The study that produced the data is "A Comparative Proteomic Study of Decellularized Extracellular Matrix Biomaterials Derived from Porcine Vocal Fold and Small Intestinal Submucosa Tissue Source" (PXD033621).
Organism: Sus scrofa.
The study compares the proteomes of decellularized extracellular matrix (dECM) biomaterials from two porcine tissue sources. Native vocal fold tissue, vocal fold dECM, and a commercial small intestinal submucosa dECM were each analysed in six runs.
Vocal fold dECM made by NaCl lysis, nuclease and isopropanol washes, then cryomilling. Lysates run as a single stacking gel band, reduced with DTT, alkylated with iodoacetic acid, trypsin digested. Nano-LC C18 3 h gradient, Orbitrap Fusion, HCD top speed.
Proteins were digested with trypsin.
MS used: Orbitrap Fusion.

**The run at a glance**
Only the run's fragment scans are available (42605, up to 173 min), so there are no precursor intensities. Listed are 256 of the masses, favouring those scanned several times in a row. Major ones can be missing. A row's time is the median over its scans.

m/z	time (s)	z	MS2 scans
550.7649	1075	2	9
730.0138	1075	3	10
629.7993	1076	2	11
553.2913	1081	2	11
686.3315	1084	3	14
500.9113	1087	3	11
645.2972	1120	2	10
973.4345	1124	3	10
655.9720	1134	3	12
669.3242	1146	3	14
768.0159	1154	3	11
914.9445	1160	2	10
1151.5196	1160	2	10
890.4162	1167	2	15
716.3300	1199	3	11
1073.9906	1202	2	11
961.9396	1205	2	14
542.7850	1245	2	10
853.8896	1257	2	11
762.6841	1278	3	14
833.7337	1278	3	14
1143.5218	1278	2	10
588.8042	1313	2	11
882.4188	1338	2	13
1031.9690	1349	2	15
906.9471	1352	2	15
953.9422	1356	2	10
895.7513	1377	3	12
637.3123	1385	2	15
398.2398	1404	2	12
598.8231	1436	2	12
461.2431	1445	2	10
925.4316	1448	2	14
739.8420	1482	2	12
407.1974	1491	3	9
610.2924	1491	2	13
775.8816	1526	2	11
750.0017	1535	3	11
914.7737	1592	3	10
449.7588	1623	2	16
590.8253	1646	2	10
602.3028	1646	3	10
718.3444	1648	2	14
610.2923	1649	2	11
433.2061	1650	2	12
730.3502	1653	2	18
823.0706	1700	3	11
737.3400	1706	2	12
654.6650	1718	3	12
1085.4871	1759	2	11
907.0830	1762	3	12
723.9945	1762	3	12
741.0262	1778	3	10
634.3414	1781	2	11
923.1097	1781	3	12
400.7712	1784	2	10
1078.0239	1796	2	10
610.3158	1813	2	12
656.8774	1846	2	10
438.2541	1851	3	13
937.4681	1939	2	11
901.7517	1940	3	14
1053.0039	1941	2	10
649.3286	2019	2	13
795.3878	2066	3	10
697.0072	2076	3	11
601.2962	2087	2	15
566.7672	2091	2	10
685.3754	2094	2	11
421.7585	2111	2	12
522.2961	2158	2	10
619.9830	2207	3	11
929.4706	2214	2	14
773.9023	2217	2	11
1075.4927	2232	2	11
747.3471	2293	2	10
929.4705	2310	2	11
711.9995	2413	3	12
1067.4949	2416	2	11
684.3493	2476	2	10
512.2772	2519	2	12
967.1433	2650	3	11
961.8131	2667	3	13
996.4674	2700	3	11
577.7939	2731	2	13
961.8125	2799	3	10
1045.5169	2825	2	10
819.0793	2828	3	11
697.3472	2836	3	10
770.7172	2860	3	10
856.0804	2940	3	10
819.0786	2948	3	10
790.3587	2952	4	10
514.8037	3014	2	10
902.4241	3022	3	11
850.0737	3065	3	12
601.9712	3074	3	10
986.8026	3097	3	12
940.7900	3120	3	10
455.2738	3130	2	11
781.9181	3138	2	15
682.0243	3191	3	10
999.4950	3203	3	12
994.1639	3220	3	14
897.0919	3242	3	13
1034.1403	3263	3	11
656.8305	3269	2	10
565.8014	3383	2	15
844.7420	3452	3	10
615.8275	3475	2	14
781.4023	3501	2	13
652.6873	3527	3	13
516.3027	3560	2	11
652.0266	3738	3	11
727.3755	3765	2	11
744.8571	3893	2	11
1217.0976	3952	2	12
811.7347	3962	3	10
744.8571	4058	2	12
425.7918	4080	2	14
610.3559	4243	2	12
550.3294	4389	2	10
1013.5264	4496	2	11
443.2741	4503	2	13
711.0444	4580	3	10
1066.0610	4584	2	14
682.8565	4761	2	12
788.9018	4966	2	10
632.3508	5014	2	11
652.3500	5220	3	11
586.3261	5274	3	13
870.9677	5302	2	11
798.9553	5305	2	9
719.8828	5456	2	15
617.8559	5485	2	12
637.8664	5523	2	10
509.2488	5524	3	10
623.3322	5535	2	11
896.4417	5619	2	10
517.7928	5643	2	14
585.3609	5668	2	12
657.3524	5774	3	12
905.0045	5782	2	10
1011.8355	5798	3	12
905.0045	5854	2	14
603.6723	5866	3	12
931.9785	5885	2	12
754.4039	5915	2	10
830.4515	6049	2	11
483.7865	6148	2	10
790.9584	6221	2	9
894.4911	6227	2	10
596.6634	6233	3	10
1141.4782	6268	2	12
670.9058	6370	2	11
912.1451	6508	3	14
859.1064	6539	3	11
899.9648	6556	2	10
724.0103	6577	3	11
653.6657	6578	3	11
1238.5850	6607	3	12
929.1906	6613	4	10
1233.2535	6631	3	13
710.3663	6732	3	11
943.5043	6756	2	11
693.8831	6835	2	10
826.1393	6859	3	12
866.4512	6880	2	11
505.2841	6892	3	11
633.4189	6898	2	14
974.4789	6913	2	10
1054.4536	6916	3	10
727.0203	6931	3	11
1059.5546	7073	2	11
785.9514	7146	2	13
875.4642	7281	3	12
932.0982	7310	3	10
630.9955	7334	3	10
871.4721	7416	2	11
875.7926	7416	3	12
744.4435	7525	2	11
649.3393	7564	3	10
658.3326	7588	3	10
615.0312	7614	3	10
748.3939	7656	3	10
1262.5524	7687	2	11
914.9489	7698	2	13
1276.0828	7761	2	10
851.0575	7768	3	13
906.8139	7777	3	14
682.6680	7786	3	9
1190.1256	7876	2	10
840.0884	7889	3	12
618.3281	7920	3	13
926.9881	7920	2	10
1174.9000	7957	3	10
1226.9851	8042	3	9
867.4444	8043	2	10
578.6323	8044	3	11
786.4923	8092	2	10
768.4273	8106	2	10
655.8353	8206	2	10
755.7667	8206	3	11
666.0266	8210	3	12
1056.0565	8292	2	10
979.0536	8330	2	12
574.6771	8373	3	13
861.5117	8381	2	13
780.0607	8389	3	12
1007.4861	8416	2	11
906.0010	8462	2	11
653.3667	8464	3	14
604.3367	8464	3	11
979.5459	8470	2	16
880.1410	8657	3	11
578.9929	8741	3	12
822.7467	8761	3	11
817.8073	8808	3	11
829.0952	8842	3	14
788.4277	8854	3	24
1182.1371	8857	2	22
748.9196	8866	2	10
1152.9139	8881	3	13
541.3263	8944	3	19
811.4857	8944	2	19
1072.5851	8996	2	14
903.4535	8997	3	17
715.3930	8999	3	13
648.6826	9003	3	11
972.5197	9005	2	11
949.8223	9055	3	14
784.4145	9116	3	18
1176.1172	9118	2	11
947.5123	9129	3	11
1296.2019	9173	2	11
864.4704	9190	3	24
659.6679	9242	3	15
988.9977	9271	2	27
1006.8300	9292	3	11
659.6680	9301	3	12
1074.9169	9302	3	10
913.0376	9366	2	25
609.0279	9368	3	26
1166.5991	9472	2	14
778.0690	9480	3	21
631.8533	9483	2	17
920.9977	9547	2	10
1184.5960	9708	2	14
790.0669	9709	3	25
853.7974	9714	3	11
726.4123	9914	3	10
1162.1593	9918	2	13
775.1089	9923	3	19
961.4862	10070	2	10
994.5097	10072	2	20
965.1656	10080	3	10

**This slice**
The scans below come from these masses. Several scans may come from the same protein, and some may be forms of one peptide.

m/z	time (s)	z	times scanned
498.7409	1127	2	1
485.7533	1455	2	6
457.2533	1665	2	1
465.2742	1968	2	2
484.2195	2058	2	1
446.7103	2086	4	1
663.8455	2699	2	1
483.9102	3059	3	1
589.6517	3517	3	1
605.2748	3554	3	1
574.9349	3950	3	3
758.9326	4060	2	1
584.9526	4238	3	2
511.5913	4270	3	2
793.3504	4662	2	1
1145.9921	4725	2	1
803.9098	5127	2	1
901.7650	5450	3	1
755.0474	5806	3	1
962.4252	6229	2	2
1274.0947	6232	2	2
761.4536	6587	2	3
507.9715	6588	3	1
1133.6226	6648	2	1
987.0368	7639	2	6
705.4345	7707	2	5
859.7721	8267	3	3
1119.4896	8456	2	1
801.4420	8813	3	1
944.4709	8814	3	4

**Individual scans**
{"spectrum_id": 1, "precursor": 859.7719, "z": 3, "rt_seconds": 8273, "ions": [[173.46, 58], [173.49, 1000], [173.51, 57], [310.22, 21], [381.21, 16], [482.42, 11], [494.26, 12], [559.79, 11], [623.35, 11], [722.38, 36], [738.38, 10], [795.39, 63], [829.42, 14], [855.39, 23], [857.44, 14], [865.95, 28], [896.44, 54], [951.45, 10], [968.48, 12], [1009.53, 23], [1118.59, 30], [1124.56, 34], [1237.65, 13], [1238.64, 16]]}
ID: LTLVC(+58.01)STAPGPLELDLTGDLESFK
Confidence: 0.90
Protein: Rho GDP-dissociation inhibitor 1 (ARHGDIA, A0A8D1SFL6)
Matched peaks: b(3)-H2O (310.22); y(3) (381.21); y(5) (623.35); y(6) (738.38); y(7) (795.39); b(8)-H2O (829.42); y(16)-NH3^2 (857.44); y(16)^2 (865.95); y(8) (896.44); y(9) (1009.53); y(10) (1124.56); y(11) (1237.65)

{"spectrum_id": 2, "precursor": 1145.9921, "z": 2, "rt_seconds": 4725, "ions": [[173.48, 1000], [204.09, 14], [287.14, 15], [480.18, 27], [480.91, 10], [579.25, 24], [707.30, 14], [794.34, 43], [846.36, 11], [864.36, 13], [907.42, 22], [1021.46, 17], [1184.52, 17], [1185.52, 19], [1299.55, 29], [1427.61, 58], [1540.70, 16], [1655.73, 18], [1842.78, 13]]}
ID: TGGAYGEDLGADYNLSQVC(+58.01)DGK
Confidence: 0.99
Protein: Fatty acid synthase (FASN, A0A8D1BP89)
Matched peaks: b(4) (287.14); y(4) (480.18); y(5) (579.25); y(6) (707.30); y(7) (794.34); b(9)-H2O (846.36); b(9) (864.36); y(8) (907.42); y(9) (1021.46); y(10) (1184.52); y(10) 13C (1185.52); y(11) (1299.55); y(13) (1427.61); y(14) (1540.70); y(15) (1655.73)

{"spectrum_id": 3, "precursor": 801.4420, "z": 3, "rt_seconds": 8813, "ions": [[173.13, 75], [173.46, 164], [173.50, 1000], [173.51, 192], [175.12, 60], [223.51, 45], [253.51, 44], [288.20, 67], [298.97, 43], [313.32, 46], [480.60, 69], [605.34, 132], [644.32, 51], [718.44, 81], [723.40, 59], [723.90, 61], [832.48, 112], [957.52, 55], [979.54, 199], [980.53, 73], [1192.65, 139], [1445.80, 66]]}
ID: SLITEATQLGPVGGVFNLAM(+15.99)VLR
Confidence: 0.90
Protein: Fatty acid synthase (FASN, A0A8D1BP89)
Matched peaks: a(2) (173.13); y(1) (175.12); y(2) (288.20); y(5) (605.34); y(6) (718.44); y(14)^2 (723.40); y(14)^2 13C (723.90); y(7) (832.48); b(9) (957.52); y(8) (979.54); y(11) (1192.65); y(14) (1445.80)

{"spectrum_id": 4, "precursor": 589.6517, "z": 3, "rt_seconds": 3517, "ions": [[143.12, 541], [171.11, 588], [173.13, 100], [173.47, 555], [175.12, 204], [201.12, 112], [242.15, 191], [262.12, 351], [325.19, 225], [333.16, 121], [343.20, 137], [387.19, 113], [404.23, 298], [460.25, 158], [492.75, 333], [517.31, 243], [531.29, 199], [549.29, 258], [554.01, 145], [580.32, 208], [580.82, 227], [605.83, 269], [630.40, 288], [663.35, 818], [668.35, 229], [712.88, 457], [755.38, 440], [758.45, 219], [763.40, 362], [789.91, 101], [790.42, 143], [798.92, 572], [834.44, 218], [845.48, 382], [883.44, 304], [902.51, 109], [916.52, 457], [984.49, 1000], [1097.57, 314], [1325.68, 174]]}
ID: VAATVDLITQSHAGLDR
Confidence: 0.99
Protein: Fatty acid synthase (FASN, A0A8D1BP89)
Matched peaks: a(2) (143.12); b(2) (171.11); internal-TV-CO (173.13); y(1) (175.12); internal-TV (201.12); b(3) (242.15); b(4)-H2O (325.19); b(4) (343.20); internal-ATVD (387.19); y(4) (460.25); y(9)^2 (492.75); y(5) (531.29); y(10)^2 (549.29); y(11)^2 (605.83); y(12)^2 (663.35); y(6) (668.35); y(13)^2 (712.88); y(7) (755.38); y(14)^2 (763.40); y(15)-H2O^2 (789.91); y(15)-H2O^2 13C (790.42); y(15)^2 (798.92); y(16)^2 (834.44); y(8) (883.44); y(9) (984.49); y(10) (1097.57); y(12) (1325.68)

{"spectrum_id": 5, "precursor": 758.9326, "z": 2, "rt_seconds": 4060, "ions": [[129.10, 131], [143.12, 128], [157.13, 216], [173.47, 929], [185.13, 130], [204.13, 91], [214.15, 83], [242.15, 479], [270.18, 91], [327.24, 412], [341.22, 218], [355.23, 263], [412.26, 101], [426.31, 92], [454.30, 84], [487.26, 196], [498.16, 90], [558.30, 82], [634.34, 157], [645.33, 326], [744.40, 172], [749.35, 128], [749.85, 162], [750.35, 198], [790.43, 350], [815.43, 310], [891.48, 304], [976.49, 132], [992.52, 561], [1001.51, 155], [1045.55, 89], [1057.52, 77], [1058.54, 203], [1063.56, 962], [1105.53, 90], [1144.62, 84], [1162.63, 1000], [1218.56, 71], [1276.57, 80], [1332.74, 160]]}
ID: AIGIVATTGVSTEIGK
Confidence: 0.99
Protein: Calcium-transporting ATPase (ATP2A1, A0A8D1AY45)
Matched peaks: y(1)-H2O (129.10); a(2) (157.13); b(2) (185.13); y(2) (204.13); a(3) (214.15); b(3) (242.15); internal-GIV (270.18); a(4) (327.24); internal-GIVA (341.22); b(4) (355.23); a(5) (426.31); b(5) (454.30); y(6) (634.34); y(8) (790.43); y(9) (891.48); y(10) (992.52); y(11)-H2O (1045.55); y(11) (1063.56); y(12)-H2O (1144.62); y(12) (1162.63); y(14) (1332.74)

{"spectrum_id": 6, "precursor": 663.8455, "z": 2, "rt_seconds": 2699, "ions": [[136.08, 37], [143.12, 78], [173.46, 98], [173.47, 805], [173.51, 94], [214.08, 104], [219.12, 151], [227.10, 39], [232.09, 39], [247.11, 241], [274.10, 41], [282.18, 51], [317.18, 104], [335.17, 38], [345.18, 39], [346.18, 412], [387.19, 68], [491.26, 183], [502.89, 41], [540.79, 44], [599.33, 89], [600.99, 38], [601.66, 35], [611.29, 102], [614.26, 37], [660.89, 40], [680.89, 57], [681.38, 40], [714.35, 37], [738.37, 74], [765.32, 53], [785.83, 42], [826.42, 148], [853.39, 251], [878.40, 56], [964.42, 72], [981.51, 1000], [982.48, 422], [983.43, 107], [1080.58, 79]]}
ID: M(+15.99)VVPGLDGAQAPR
Confidence: 0.90
Protein: Fatty acid synthase (FASN, A0A8D1BP89)
Matched peaks: a(2) (219.12); b(2) (247.11); b(3)-CH4SO (282.18); b(3) (346.18); y(10)^2 (491.26); y(11)^2 (540.79); y(6) (599.33); y(7) (714.35); y(10) (981.51); y(11) (1080.58)

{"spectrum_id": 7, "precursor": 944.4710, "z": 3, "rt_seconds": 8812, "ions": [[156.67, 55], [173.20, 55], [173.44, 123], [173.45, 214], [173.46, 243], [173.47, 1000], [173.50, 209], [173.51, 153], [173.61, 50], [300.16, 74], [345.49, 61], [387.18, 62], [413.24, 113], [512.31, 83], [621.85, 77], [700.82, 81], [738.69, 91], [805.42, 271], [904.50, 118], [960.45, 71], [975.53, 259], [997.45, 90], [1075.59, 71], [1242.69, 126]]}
ID: ADLLVC(+58.01)NC(+58.01)ALATLGDPAVAVGNMAATLK
Confidence: 0.90
Protein: Fatty acid synthase (FASN, A0A8D1BP89)
Matched peaks: b(3) (300.16); b(4) (413.24); b(5) (512.31); y(13)^2 (621.85); y(8) (805.42); y(9) (904.50); y(10) (975.53); y(13) (1242.69)

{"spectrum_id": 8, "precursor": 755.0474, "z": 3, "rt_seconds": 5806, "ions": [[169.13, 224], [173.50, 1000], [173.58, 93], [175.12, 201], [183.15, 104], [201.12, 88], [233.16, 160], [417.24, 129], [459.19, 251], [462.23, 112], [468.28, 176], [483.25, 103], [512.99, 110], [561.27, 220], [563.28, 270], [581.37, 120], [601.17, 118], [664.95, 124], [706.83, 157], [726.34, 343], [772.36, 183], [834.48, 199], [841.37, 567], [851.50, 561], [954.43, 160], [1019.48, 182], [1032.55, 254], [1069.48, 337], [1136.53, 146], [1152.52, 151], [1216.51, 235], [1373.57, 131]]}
ID: IPALLNTQPVM(+15.99)DLDYTATDR
Confidence: 0.90
Protein: Fatty acid synthase (FASN, A0A8D1BP89)
Matched peaks: y(1) (175.12); a(2) (183.15); internal-PVM(+15.99)D (459.19); y(4) (462.23); y(5) (563.28); y(12)^2 (706.83); y(6) (726.34); b(8)-NH3 (834.48); y(7) (841.37); b(8) (851.50); y(9) (1069.48); y(10)-CH4SO (1152.52); y(10) (1216.51)

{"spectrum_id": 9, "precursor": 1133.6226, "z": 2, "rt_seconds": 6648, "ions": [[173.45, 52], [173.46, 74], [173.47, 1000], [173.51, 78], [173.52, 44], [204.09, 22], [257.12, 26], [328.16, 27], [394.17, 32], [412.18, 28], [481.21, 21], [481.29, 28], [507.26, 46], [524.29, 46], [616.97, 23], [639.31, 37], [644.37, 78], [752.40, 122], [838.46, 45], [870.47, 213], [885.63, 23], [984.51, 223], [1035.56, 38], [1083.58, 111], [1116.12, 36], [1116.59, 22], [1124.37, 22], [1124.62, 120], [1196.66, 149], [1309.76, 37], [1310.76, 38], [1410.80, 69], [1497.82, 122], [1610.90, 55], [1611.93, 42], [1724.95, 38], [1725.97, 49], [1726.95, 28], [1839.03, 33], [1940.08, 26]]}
ID: QQATLNLSTLLVNPEGPTLTR
Confidence: 0.99
Protein: Fatty acid synthase (FASN, A0A8D1BP89)
Matched peaks: b(2) (257.12); b(3) (328.16); b(4)-NH3 (412.18); b(5)-H2O (524.29); b(6)-NH3 (639.31); y(6) (644.37); b(7)-NH3 (752.40); b(8)-H2O (838.46); y(8) (870.47); y(9) (984.51); y(10) (1083.58); parent-H2O^2 (1124.62); y(11) (1196.66); y(12) (1309.76); y(12) 13C (1310.76); y(13) (1410.80); y(14) (1497.82); y(15) (1610.90); y(16) (1724.95)

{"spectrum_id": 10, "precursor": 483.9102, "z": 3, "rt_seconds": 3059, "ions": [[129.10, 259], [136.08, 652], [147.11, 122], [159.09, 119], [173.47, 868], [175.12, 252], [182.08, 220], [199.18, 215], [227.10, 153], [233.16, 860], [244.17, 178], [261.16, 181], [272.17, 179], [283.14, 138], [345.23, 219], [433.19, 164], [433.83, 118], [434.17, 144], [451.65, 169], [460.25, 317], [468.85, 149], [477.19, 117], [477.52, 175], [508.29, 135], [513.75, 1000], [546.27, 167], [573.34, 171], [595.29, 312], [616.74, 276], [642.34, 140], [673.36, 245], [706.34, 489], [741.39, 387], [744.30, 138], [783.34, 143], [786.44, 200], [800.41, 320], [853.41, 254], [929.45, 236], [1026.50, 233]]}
ID: LFYPESAHFNPK
Confidence: 0.99
Protein: CMP-N-acetylneuraminate-beta-galactosamide-alpha-2,3-sialyltransferase 4 (ST3GAL4, A0A8D0HXY6)
Matched peaks: y(1)-H2O (129.10); Imm-Y (136.08); y(1) (147.11); a(2) (233.16); y(2) (244.17); b(2) (261.16); y(9)^2 (513.75); y(10)^2 (595.29); y(5) (642.34); y(7) (800.41); y(8) (929.45); y(9) (1026.50)

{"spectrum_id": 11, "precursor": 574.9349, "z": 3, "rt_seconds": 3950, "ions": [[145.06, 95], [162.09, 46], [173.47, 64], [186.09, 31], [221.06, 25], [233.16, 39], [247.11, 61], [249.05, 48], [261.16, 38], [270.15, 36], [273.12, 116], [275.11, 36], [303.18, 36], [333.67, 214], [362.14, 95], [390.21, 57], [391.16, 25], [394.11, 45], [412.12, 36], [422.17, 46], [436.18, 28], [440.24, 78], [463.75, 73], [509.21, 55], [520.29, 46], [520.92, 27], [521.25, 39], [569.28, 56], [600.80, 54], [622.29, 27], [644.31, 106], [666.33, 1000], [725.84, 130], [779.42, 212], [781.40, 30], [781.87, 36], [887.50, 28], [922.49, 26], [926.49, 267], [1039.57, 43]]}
ID: SGQYSC(+58.01)IFLPEHAGR
Confidence: 0.99
Protein: Basigin (BSG, A0A8D0QPS6)
Matched peaks: b(2) (145.06); internal-GQ (186.09); internal-SC(+58.01)-CO (221.06); internal-IF-CO (233.16); internal-C(+58.01)I-CO (247.11); internal-SC(+58.01) (249.05); internal-IF (261.16); b(3) (273.12); internal-C(+58.01)I (275.11); y(3) (303.18); y(6)^2 (333.67); internal-SC(+58.01)I (362.14); y(7)^2 (390.21); internal-YSC(+58.01)-H2O (394.11); internal-YSC(+58.01) (412.12); internal-C(+58.01)IF (422.17); b(4) (436.18); y(4) (440.24); y(8)^2 (463.75); internal-SC(+58.01)IF (509.21); y(9)^2 (520.29); y(5) (569.28); y(10)^2 (600.80); y(11)^2 (644.31); y(6) (666.33); y(12)^2 (725.84); y(7) (779.42); y(8) (926.49); y(9) (1039.57)

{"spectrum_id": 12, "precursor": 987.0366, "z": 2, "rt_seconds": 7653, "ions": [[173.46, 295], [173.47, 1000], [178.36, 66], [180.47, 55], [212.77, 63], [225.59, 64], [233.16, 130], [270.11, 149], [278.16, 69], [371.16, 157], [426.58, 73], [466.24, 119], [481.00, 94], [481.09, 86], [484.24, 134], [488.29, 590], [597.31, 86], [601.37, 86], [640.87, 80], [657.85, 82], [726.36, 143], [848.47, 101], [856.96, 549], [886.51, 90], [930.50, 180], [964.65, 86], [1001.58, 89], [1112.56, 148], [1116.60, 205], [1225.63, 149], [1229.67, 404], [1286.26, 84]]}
ID: IFPGDTILETGEVIPLMK
Confidence: 0.90
Protein: NADH dehydrogenase [ubiquinone] 1 beta subcomplex subunit 6 (Q2EN80)
Matched peaks: a(2) (233.16); internal-PGD (270.11); y(2) (278.16); internal-PGDT (371.16); internal-PGDTI (484.24); y(4) (488.29); y(5) (601.37); y(16)^2 (856.96); y(8) (886.51); y(17)^2 (930.50); y(10) (1116.60); y(11) (1229.67)

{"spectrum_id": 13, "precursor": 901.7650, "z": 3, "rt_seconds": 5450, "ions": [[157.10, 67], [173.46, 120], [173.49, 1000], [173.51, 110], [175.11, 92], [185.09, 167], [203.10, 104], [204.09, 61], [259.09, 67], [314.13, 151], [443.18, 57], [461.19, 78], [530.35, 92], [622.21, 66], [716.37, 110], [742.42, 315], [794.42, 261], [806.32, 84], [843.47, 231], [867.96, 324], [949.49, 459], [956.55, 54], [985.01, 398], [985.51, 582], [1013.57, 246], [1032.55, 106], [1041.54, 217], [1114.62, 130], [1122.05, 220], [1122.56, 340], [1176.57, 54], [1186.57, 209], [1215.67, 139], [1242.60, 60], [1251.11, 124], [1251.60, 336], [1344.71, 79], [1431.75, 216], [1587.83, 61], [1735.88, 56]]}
ID: TTEEC(+58.01)LAYFGVSETTGLTPDQVKR
Confidence: 0.99
Protein: Calcium-transporting ATPase (ATP2A1, A0A8D1AY45)
Matched peaks: internal-GV (157.10); a(2) (175.11); b(2)-H2O (185.09); b(2) (203.10); internal-EE (259.09); b(3)-H2O (314.13); b(4)-H2O (443.18); b(4) (461.19); y(4) (530.35); b(5) (622.21); y(13)^2 (716.37); y(6) (742.42); y(15)^2 (794.42); b(7) (806.32); y(7) (843.47); y(16)^2 (867.96); y(17)^2 (949.49); y(8) (956.55); y(18)^2 (985.01); y(18)^2 13C (985.51); y(9) (1013.57); y(19)-H2O^2 (1032.55); y(19)^2 (1041.54); y(10) (1114.62); y(20)^2 (1122.05); y(20)^2 13C (1122.56); y(21)^2 (1186.57); y(11) (1215.67); y(22)^2 (1251.11); y(22)^2 13C (1251.60); y(12) (1344.71); y(13) (1431.75); y(15) (1587.83)

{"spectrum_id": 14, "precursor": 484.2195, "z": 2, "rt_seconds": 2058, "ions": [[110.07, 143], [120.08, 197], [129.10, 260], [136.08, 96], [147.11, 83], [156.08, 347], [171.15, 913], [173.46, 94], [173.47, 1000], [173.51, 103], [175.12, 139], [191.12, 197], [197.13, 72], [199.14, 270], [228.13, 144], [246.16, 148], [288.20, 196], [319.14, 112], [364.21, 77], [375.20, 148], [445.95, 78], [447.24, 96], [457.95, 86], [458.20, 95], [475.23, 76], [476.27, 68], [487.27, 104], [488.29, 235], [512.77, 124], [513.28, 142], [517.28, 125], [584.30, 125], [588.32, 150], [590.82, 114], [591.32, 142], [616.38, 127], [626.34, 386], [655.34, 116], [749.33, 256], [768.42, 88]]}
ID: AFC(+58.01)AGGDIR
Confidence: 0.99
Protein: 3-hydroxyisobutyryl-CoA hydrolase (HIBCH, A0A4X1TIY1)
Matched peaks: Imm-F (120.08); y(1) (175.12); a(2) (191.12); y(2) (288.20); y(5) (517.28); y(6) (588.32); y(7) (749.33)
Likely co-fragmented peptide: VVAGVANALAHKYH/3 at m/z 483.94, with y(1) (156.08); b(2) (199.14); y(2) (319.14); y(3) (447.24); y(4) (584.30); y(5) (655.34); y(6) (768.42)

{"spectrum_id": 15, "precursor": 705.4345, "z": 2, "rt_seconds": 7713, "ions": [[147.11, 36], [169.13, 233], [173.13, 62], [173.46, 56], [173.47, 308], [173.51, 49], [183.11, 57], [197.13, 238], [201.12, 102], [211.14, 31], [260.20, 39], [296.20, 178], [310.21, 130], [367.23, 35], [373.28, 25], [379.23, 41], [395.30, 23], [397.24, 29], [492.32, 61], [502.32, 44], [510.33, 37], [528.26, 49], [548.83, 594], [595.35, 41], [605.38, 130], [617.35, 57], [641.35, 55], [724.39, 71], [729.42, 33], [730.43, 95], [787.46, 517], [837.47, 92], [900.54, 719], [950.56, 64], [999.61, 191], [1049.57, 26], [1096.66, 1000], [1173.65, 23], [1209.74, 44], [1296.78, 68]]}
ID: ISLPVIGLDEILK
Confidence: 0.99
Protein: Calcium-transporting ATPase (ATP2A1, A0A8D1AY45)
Matched peaks: y(1) (147.11); internal-PV-CO (169.13); a(2) (173.13); b(2)-H2O (183.11); internal-PV (197.13); b(2) (201.12); internal-LP (211.14); y(2) (260.20); b(3)-H2O (296.20); internal-LPV (310.21); internal-PVIG (367.23); y(3) (373.28); internal-SLPV (397.24); b(5)-H2O (492.32); y(4) (502.32); b(5) (510.33); y(10)^2 (548.83); internal-PVIGLD (595.35); y(11)^2 (605.38); y(5) (617.35); y(6) (730.43); y(7) (787.46); y(8) (900.54); y(9) (999.61); y(10) (1096.66); y(11) (1209.74); y(12) (1296.78)

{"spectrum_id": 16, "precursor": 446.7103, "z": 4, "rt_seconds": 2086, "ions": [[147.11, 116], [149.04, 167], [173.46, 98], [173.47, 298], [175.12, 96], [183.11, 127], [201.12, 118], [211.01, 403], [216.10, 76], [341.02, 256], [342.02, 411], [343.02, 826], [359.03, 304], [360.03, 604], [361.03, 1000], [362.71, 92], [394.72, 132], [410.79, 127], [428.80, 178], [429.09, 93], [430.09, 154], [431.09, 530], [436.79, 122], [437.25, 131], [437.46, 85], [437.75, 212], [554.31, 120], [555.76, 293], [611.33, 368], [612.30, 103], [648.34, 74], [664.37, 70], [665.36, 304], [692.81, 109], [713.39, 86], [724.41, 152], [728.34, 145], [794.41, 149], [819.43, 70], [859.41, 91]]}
ID: LSQAC(+58.01)IGGHDFHEGVR
Confidence: 0.90
Protein: 3-hydroxyisobutyryl-CoA hydrolase (HIBCH, A0A4X1TIY1)
Matched peaks: y(1) (175.12); b(2)-H2O (183.11); b(2) (201.12); y(10)^2 (555.76); y(11)^2 (612.30); y(12)^2 (692.81); y(13)^2 (728.34); y(7) (859.41)

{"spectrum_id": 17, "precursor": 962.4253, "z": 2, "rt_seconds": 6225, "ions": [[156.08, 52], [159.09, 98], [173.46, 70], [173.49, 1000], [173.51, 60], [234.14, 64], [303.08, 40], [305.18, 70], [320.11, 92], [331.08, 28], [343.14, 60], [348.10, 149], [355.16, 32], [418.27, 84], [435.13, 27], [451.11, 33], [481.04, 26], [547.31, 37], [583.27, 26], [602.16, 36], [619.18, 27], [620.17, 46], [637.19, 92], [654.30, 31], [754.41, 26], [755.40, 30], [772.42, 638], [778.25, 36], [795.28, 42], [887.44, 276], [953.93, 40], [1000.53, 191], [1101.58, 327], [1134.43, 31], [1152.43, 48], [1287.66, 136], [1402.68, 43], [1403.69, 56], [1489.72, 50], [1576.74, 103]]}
ID: WC(+58.01)SSDWTLDPQELASK
Confidence: 0.99
Protein: Kynurenine--oxoglutarate transaminase 3 (KYAT3, A0A8D1N135)
Matched peaks: Imm-W (159.09); y(2) (234.14); y(3) (305.18); a(2) (320.11); b(2) (348.10); internal-PQE (355.16); y(4) (418.27); b(3) (435.13); internal-C(+58.01)SSD (451.11); y(5) (547.31); b(5)-H2O (619.18); b(5) (637.19); y(7)-H2O (754.41); y(7)-NH3 (755.40); y(7) (772.42); y(8) (887.44); y(9) (1000.53); y(10) (1101.58); b(9)-H2O (1134.43); b(9) (1152.43); y(11) (1287.66); y(12) (1402.68); y(12) 13C (1403.69); y(13) (1489.72); y(14) (1576.74)

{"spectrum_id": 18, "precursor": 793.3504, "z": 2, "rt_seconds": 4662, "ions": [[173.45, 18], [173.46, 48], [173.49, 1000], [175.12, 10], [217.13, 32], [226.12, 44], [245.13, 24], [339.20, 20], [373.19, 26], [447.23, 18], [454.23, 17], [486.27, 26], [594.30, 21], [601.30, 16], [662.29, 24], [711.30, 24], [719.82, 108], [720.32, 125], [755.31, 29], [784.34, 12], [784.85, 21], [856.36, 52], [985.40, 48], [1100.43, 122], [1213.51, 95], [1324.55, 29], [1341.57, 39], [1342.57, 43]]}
ID: FPQLDETC(+58.01)FANSR
Confidence: 0.99
Protein: Fatty acid synthase (FASN, A0A8D1BP89)
Matched peaks: y(1) (175.12); a(2) (217.13); b(2) (245.13); internal-PQL (339.20); b(3) (373.19); y(4) (447.23); internal-PQLD (454.23); b(4) (486.27); y(5) (594.30); b(5) (601.30); y(11)-H2O^2 (662.29); y(12)-NH3^2 (711.30); y(12)^2 (719.82); y(12)^2 13C (720.32); y(6) (755.31); parent-H2O^2 (784.34); parent-H2O^2 13C (784.85); y(7) (856.36); y(8) (985.40); y(9) (1100.43); y(10) (1213.51); b(11) (1324.55); y(11) (1341.57); y(11) 13C (1342.57)

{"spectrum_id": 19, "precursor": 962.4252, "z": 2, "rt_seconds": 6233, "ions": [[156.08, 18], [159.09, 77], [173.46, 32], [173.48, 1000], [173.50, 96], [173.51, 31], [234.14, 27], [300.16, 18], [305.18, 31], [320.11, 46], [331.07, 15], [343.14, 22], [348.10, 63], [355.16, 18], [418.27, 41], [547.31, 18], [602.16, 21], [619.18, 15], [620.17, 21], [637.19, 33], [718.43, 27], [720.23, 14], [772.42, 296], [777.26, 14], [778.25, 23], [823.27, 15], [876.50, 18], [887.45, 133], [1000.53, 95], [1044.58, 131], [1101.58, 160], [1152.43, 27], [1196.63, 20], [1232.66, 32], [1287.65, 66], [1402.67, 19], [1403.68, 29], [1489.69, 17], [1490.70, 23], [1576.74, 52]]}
The same precursor as scan 17 and at about the same time. The peaks in common include scan 17's y(4), y(5), y(7), y(8), y(9), y(10), y(11) and y(14).
ID: WC(+58.01)SSDWTLDPQELASK
Confidence: 0.99
Protein: Kynurenine--oxoglutarate transaminase 3 (KYAT3, A0A8D1N135)
Matched peaks: Imm-W (159.09); y(2) (234.14); y(3) (305.18); a(2) (320.11); b(2) (348.10); internal-PQE (355.16); y(4) (418.27); y(5) (547.31); b(5)-H2O (619.18); b(5) (637.19); y(7) (772.42); b(6) (823.27); y(8) (887.45); y(9) (1000.53); y(10) (1101.58); b(9) (1152.43); y(11) (1287.65); y(14) (1576.74)
Likely co-fragmented peptide: AEVVDQQDNTLSLQLSTPASAPIGLYR/3 at m/z 962.83, with b(3) (300.16); y(6) (718.43); y(8) (876.50); y(10) (1044.58); y(12) (1232.66)

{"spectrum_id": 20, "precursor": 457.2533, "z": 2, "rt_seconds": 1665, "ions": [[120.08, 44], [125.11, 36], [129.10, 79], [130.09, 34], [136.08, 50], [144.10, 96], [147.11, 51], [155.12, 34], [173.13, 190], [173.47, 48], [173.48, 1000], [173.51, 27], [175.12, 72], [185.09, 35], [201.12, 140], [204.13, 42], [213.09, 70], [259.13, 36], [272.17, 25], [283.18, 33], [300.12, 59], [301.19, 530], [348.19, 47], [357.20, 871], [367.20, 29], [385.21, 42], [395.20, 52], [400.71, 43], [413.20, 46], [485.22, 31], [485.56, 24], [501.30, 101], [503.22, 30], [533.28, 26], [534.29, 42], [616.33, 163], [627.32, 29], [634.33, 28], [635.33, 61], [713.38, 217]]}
ID: LSPDSIPGK
Confidence: 0.99
Protein: Fatty acid synthase (FASN, A0A8D1BP89)
Matched peaks: y(1)-H2O (129.10); y(1)-NH3 (130.09); y(1) (147.11); a(2) (173.13); internal-SP (185.09); b(2) (201.12); y(2) (204.13); internal-PD (213.09); y(3)-H2O (283.18); internal-SPD (300.12); y(3) (301.19); y(7)-H2O^2 (348.19); y(7)^2 (357.20); a(4) (385.21); b(4)-H2O (395.20); y(8)^2 (400.71); b(4) (413.20); y(5) (501.30); y(6) (616.33); y(7) (713.38)

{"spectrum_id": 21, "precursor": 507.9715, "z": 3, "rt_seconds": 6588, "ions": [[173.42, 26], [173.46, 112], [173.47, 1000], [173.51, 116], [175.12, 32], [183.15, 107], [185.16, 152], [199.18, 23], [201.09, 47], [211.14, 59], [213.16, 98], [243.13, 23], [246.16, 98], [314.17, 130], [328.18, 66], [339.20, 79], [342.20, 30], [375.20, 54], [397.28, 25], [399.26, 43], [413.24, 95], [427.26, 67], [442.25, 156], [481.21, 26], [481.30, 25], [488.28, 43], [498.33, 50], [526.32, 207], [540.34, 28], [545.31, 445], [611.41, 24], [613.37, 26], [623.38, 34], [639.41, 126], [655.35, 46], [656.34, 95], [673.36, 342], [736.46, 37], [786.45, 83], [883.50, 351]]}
ID: VLEALIPLQGLEAR
Confidence: 0.99
Protein: Fatty acid synthase (FASN, A0A8D1BP89)
Matched peaks: y(1) (175.12); internal-IP-CO (183.15); a(2) (185.16); internal-EA (201.09); internal-IP (211.14); b(2) (213.16); internal-LE (243.13); y(2) (246.16); internal-LEA (314.17); y(6)-H2O^2 (328.18); internal-PLQ (339.20); b(3) (342.20); y(3) (375.20); b(4) (413.24); internal-LEAL (427.26); y(8)^2 (442.25); y(4) (488.28); a(5) (498.33); b(5) (526.32); y(5) (545.31); a(6) (611.41); b(6) (639.41); y(6)-H2O (655.35); y(6)-NH3 (656.34); y(6) (673.36); b(7) (736.46); y(7) (786.45); y(8) (883.50)

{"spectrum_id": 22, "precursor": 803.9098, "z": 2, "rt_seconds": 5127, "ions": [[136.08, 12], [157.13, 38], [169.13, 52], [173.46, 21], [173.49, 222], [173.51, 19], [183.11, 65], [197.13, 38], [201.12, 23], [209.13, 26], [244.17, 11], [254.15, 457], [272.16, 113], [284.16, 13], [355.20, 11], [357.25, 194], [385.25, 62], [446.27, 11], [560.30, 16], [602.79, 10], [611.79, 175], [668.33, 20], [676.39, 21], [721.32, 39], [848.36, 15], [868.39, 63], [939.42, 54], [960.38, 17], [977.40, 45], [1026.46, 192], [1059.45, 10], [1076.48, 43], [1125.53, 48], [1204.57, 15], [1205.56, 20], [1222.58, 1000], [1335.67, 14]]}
ID: LSAIPVSAFC(+58.01)NAEVK
Confidence: 0.99
Protein: Kynurenine--oxoglutarate transaminase 3 (KYAT3, A0A8D1N135)
Matched peaks: internal-PV-CO (169.13); b(2)-H2O (183.11); internal-PV (197.13); b(2) (201.12); a(3) (244.17); b(3)-H2O (254.15); b(3) (272.16); internal-PVS (284.16); internal-PVSA (355.20); a(4) (357.25); b(4) (385.25); y(4) (446.27); y(5) (560.30); y(11)-H2O^2 (602.79); y(11)^2 (611.79); y(12)^2 (668.33); y(6) (721.32); y(7) (868.39); y(8) (939.42); y(9) (1026.46); y(10) (1125.53); y(11)-H2O (1204.57); y(11)-NH3 (1205.56); y(11) (1222.58); y(12) (1335.67)

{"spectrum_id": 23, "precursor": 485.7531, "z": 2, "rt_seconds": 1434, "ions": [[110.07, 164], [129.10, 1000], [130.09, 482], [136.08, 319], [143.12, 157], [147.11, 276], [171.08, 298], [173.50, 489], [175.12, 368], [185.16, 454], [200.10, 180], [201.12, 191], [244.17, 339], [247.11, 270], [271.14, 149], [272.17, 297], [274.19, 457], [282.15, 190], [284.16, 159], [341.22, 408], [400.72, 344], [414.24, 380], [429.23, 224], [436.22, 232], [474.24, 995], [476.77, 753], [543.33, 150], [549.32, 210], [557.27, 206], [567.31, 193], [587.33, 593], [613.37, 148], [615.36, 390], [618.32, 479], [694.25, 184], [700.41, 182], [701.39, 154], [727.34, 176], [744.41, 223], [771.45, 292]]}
ID: unknown

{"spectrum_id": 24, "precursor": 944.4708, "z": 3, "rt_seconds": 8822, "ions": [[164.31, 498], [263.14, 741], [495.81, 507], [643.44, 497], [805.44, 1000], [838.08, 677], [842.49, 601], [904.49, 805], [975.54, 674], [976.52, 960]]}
Same precursor as scan 7 and at about the same time. Shared peaks include that scan's y(8), y(9) and y(10).
ID: ADLLVC(+58.01)NC(+58.01)ALATLGDPAVAVGNMAATLK
Confidence: 0.60
Protein: Fatty acid synthase (FASN, A0A8D1BP89), if the peptide is right
Matched peaks: y(8) (805.44); y(9) (904.49); y(10) (975.54)

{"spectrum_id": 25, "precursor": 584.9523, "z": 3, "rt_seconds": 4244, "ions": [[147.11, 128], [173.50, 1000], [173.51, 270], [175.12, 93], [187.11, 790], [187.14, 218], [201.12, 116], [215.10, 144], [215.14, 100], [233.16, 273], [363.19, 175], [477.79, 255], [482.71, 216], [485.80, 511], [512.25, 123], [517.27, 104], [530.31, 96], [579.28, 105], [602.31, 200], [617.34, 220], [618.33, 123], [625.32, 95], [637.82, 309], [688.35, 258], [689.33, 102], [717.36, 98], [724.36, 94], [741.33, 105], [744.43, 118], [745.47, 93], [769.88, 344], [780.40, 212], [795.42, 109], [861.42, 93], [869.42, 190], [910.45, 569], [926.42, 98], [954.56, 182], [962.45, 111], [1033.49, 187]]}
ID: DVYTAGIATHFVDSEK
Confidence: 0.99
Protein: 3-hydroxyisobutyryl-CoA hydrolase (HIBCH, A0A4X1TIY1)
Matched peaks: y(1) (147.11); a(2) (187.11); b(2) (215.10); y(3) (363.19); parent-NH3^3 (579.28); y(11)^2 (602.31); y(12)^2 (637.82); y(13)^2 (688.35); y(6) (724.36); y(14)^2 (769.88); y(7) (861.42); y(8) (962.45); y(9) (1033.49)

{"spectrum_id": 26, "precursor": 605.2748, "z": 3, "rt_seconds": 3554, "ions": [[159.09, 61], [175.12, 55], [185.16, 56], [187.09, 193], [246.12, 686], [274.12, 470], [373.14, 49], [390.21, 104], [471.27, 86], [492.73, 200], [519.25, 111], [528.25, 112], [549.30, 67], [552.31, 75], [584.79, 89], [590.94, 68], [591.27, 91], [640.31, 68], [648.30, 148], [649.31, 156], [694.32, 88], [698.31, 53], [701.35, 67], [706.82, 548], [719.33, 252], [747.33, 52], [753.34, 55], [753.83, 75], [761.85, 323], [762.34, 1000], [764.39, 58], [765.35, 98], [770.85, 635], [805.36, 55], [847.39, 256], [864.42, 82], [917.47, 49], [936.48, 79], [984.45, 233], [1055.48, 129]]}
ID: SWQDELAHQAEEGSAR
Confidence: 0.99
Protein: Metadherin (A0A8D0T7B9)
Matched peaks: Imm-W (159.09); y(1) (175.12); a(2) (246.12); b(2) (274.12); internal-QDE (373.14); y(4) (390.21); y(9)^2 (492.73); y(5) (519.25); y(10)^2 (528.25); y(11)^2 (584.79); y(12)-H2O^2 (640.31); y(6) (648.30); y(12)^2 (649.31); y(13)-NH3^2 (698.31); y(13)^2 (706.82); y(7) (719.33); y(14)-H2O^2 (761.85); y(14)-NH3^2 (762.34); y(14)^2 (770.85); y(8) (847.39); y(9) (984.45); y(10) (1055.48)

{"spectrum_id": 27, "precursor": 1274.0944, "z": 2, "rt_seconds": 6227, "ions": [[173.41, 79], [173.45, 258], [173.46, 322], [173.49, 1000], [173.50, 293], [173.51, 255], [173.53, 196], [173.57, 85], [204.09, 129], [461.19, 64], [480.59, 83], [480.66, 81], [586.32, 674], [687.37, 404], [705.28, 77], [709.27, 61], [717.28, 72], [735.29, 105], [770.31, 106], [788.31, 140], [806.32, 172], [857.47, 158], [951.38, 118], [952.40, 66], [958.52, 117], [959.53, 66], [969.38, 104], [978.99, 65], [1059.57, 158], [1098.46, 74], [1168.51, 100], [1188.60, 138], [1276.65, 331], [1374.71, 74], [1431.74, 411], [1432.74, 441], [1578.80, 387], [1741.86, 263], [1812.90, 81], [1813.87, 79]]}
Relative to scan 13, this peptide measures about 156.10 Da lighter. The peaks in common include scan 13's b(4) and b(7). Shifted by that mass: scan 13's y(6) to 586.32 (y(5) here), y(7) to 687.37 (y(6) here), y(9) to 857.47 (y(8) here), y(10) to 958.52 (y(9) here), y(11) to 1059.57 (y(10) here).
ID: TTEEC(+58.01)LAYFGVSETTGLTPDQVK
Confidence: 0.99
Protein: Calcium-transporting ATPase (ATP2A1, A0A8D1AY45)
Matched peaks: b(4) (461.19); y(5) (586.32); y(6) (687.37); b(6)-H2O (717.28); b(6) (735.29); b(7)-H2O (788.31); b(7) (806.32); y(8) (857.47); b(8)-H2O (951.38); y(9) (958.52); b(8) (969.38); y(10) (1059.57); b(9)-H2O (1098.46); y(11) (1188.60); y(13) (1374.71); y(14) (1431.74); y(14) 13C (1432.74); y(15) (1578.80); y(16) (1741.86); y(17) (1812.90)

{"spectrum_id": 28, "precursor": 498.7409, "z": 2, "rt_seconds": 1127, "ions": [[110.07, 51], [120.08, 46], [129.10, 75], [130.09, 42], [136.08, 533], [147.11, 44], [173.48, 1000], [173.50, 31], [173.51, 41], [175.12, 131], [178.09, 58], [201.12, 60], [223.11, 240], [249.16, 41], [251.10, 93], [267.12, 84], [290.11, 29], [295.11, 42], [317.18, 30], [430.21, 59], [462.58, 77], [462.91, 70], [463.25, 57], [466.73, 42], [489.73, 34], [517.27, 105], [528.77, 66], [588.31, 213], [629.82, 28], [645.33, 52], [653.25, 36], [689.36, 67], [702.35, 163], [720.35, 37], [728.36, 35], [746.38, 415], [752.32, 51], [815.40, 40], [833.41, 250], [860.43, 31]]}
ID: YSGTANLDR
Confidence: 0.99
Protein: Fatty acid synthase (FASN, A0A8D1BP89)
Matched peaks: Imm-Y (136.08); y(1) (175.12); a(2) (223.11); b(2) (251.10); b(3)-H2O (290.11); parent-H2O^2 (489.73); y(4) (517.27); y(5) (588.31); y(6) (689.36); y(7)-H2O (728.36); y(7) (746.38); y(8)-H2O (815.40); y(8) (833.41)

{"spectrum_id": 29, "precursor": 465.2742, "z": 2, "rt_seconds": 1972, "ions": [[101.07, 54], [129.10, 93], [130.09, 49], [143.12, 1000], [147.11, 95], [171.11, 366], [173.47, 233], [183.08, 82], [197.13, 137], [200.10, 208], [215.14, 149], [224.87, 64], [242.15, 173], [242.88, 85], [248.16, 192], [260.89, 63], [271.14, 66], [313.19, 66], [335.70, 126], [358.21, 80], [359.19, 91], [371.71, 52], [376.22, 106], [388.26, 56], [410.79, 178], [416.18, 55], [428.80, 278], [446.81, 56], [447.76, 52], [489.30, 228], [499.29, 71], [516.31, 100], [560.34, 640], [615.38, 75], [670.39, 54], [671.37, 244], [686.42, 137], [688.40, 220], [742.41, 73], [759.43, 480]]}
ID: GLAQALQTK
Confidence: 0.99
Protein: Fatty acid synthase (FASN, A0A8D1BP89)
Matched peaks: Imm-Q (101.07); y(1)-H2O (129.10); y(1)-NH3 (130.09); a(2) (143.12); y(1) (147.11); b(2) (171.11); internal-AQ (200.10); b(3) (242.15); y(2) (248.16); internal-AQA (271.14); internal-LAQ (313.19); y(6)-H2O^2 (335.70); y(3)-H2O (358.21); y(3)-NH3 (359.19); y(7)-NH3^2 (371.71); y(3) (376.22); y(4) (489.30); y(5) (560.34); y(6)-H2O (670.39); y(6)-NH3 (671.37); y(6) (688.40); y(7)-NH3 (742.41); y(7) (759.43)

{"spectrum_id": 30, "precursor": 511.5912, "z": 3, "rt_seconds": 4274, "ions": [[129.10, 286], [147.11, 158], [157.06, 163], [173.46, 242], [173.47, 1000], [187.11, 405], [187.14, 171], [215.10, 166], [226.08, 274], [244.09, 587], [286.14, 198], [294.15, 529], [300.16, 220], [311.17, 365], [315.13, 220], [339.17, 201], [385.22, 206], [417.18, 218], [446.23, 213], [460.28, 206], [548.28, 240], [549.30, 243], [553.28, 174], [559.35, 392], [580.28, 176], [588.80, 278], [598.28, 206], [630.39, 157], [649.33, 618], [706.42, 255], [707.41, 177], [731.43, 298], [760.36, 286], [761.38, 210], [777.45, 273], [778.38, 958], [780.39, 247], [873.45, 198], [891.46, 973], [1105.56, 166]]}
ID: ENIADVLETYHTK
Confidence: 0.99
Protein: 3-hydroxyisobutyryl-CoA hydrolase (HIBCH, A0A4X1TIY1)
Matched peaks: y(1)-H2O (129.10); y(1) (147.11); internal-DV-CO (187.11); internal-DV (215.10); b(2)-H2O (226.08); b(2) (244.09); internal-ADV (286.14); internal-IAD (300.16); b(3)-H2O (339.17); y(3) (385.22); y(7)^2 (446.23); y(4) (548.28); y(9)^2 (553.28); y(10)-NH3^2 (580.28); y(10)^2 (588.80); y(5) (649.33); y(6)-H2O (760.36); y(6) (778.38); y(7)-H2O (873.45); y(7) (891.46); y(9) (1105.56)

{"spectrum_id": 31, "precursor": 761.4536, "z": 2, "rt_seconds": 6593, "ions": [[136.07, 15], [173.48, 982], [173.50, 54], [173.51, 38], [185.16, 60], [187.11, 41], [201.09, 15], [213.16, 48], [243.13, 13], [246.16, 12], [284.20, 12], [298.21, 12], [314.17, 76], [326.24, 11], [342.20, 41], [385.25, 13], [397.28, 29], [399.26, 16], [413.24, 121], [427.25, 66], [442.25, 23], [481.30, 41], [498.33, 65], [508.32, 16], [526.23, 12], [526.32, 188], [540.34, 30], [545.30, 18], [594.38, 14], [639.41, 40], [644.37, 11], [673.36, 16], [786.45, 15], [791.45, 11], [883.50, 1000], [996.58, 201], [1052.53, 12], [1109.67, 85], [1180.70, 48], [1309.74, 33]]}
The same neutral mass as scan 21, at another charge and at about the same time. Recurring here: that scan's b(4), b(5), b(6), y(2), y(5), y(6), y(8) and y(8)^2.
ID: VLEALIPLQGLEAR
Confidence: 0.99
Protein: Fatty acid synthase (FASN, A0A8D1BP89)
Matched peaks: a(2) (185.16); internal-EA (201.09); b(2) (213.16); internal-LE (243.13); y(2) (246.16); internal-ALI (298.21); internal-LEA (314.17); b(3) (342.20); a(4) (385.25); b(4) (413.24); internal-LEAL (427.25); y(8)^2 (442.25); a(5) (498.33); b(5)-H2O (508.32); b(5) (526.32); y(5) (545.30); b(6) (639.41); y(6) (673.36); y(8) (883.50); y(9) (996.58); y(10) (1109.67); y(11) (1180.70); y(12) (1309.74)

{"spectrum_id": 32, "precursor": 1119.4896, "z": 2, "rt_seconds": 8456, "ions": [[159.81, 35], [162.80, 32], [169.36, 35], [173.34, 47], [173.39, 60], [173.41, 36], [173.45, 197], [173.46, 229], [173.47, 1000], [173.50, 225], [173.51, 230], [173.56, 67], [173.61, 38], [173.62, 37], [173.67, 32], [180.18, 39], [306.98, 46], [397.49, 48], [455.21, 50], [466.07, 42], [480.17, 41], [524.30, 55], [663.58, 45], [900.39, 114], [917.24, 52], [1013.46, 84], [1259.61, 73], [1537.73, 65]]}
ID: EAC(+58.01)PELDYFVIFSSVSC(+58.01)GR
Confidence: 0.60
Protein: Fatty acid synthase (FASN, A0A8D1BP89), if the peptide is right
Matched peaks: y(8) (900.39); y(9) (1013.46); y(11) (1259.61); y(13) (1537.73)

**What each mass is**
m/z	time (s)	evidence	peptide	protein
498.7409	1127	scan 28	YSGTANLDR	FASN
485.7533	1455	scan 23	unassigned	-
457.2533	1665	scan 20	LSPDSIPGK	FASN
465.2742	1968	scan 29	GLAQALQTK	FASN
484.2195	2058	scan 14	AFC(+58.01)AGGDIR	HIBCH
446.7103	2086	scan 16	LSQAC(+58.01)IGGHDFHEGVR	HIBCH
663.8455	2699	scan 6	M(+15.99)VVPGLDGAQAPR	FASN
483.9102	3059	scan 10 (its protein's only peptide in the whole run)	LFYPESAHFNPK	ST3GAL4 (rests on one peptide)
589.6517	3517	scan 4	VAATVDLITQSHAGLDR	FASN
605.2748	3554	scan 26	SWQDELAHQAEEGSAR	Metadherin (A0A8D0T7B9)
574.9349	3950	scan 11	SGQYSC(+58.01)IFLPEHAGR	BSG
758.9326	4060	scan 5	AIGIVATTGVSTEIGK	ATP2A1
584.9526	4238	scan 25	DVYTAGIATHFVDSEK	HIBCH
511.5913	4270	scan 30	ENIADVLETYHTK	HIBCH
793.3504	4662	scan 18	FPQLDETC(+58.01)FANSR	FASN
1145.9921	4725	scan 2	TGGAYGEDLGADYNLSQVC(+58.01)DGK	FASN
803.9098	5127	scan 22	LSAIPVSAFC(+58.01)NAEVK	KYAT3
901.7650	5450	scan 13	TTEEC(+58.01)LAYFGVSETTGLTPDQVKR	ATP2A1
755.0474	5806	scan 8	IPALLNTQPVM(+15.99)DLDYTATDR	FASN
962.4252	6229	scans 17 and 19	WC(+58.01)SSDWTLDPQELASK	KYAT3
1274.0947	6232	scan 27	TTEEC(+58.01)LAYFGVSETTGLTPDQVK	ATP2A1
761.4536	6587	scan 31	VLEALIPLQGLEAR	FASN
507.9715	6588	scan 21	VLEALIPLQGLEAR	FASN
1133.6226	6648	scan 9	QQATLNLSTLLVNPEGPTLTR	FASN
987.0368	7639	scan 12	IFPGDTILETGEVIPLMK	NADH dehydrogenase [ubiquinone] 1 beta subcomplex subunit 6 (Q2EN80)
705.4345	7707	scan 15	ISLPVIGLDEILK	ATP2A1
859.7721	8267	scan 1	LTLVC(+58.01)STAPGPLELDLTGDLESFK	ARHGDIA
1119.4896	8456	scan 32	EAC(+58.01)PELDYFVIFSSVSC(+58.01)GR (uncertain)	FASN, if the peptide is right
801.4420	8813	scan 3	SLITEATQLGPVGGVFNLAM(+15.99)VLR	FASN
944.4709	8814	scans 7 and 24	ADLLVC(+58.01)NC(+58.01)ALATLGDPAVAVGNMAATLK	FASN

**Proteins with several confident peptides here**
- Scans 2, 3, 4, 6, 7, 8, 9, 18, 20, 21, 28, 29 and 31: 12 peptides of Fatty acid synthase (FASN, A0A8D1BP89). These scans cover residues 1145-1153, 1161-1173, 1258-1277, 1312-1339, 1583-1591, 1712-1724, 1954-1976, 1996-2004, 2214-2234, 2384-2414 and 2451-2472 of its 2512 residues. Scans 24 and 32 may belong here too.
- Scans 5, 13, 15 and 27: 4 peptides of Calcium-transporting ATPase (ATP2A1, A0A8D1AY45). These scans cover residues 8-31, 219-234 and 972-984 of its 1078 residues.
- Scans 14, 16, 25 and 30: 4 peptides of 3-hydroxyisobutyryl-CoA hydrolase (HIBCH, A0A4X1TIY1). These scans cover residues 93-101, 206-221, 238-250 and 332-347 of its 386 residues.
- Scans 17, 19 and 22: 2 peptides of Kynurenine--oxoglutarate transaminase 3 (KYAT3, A0A8D1N135). These scans cover residues 278-293 and 498-512 of its 545 residues.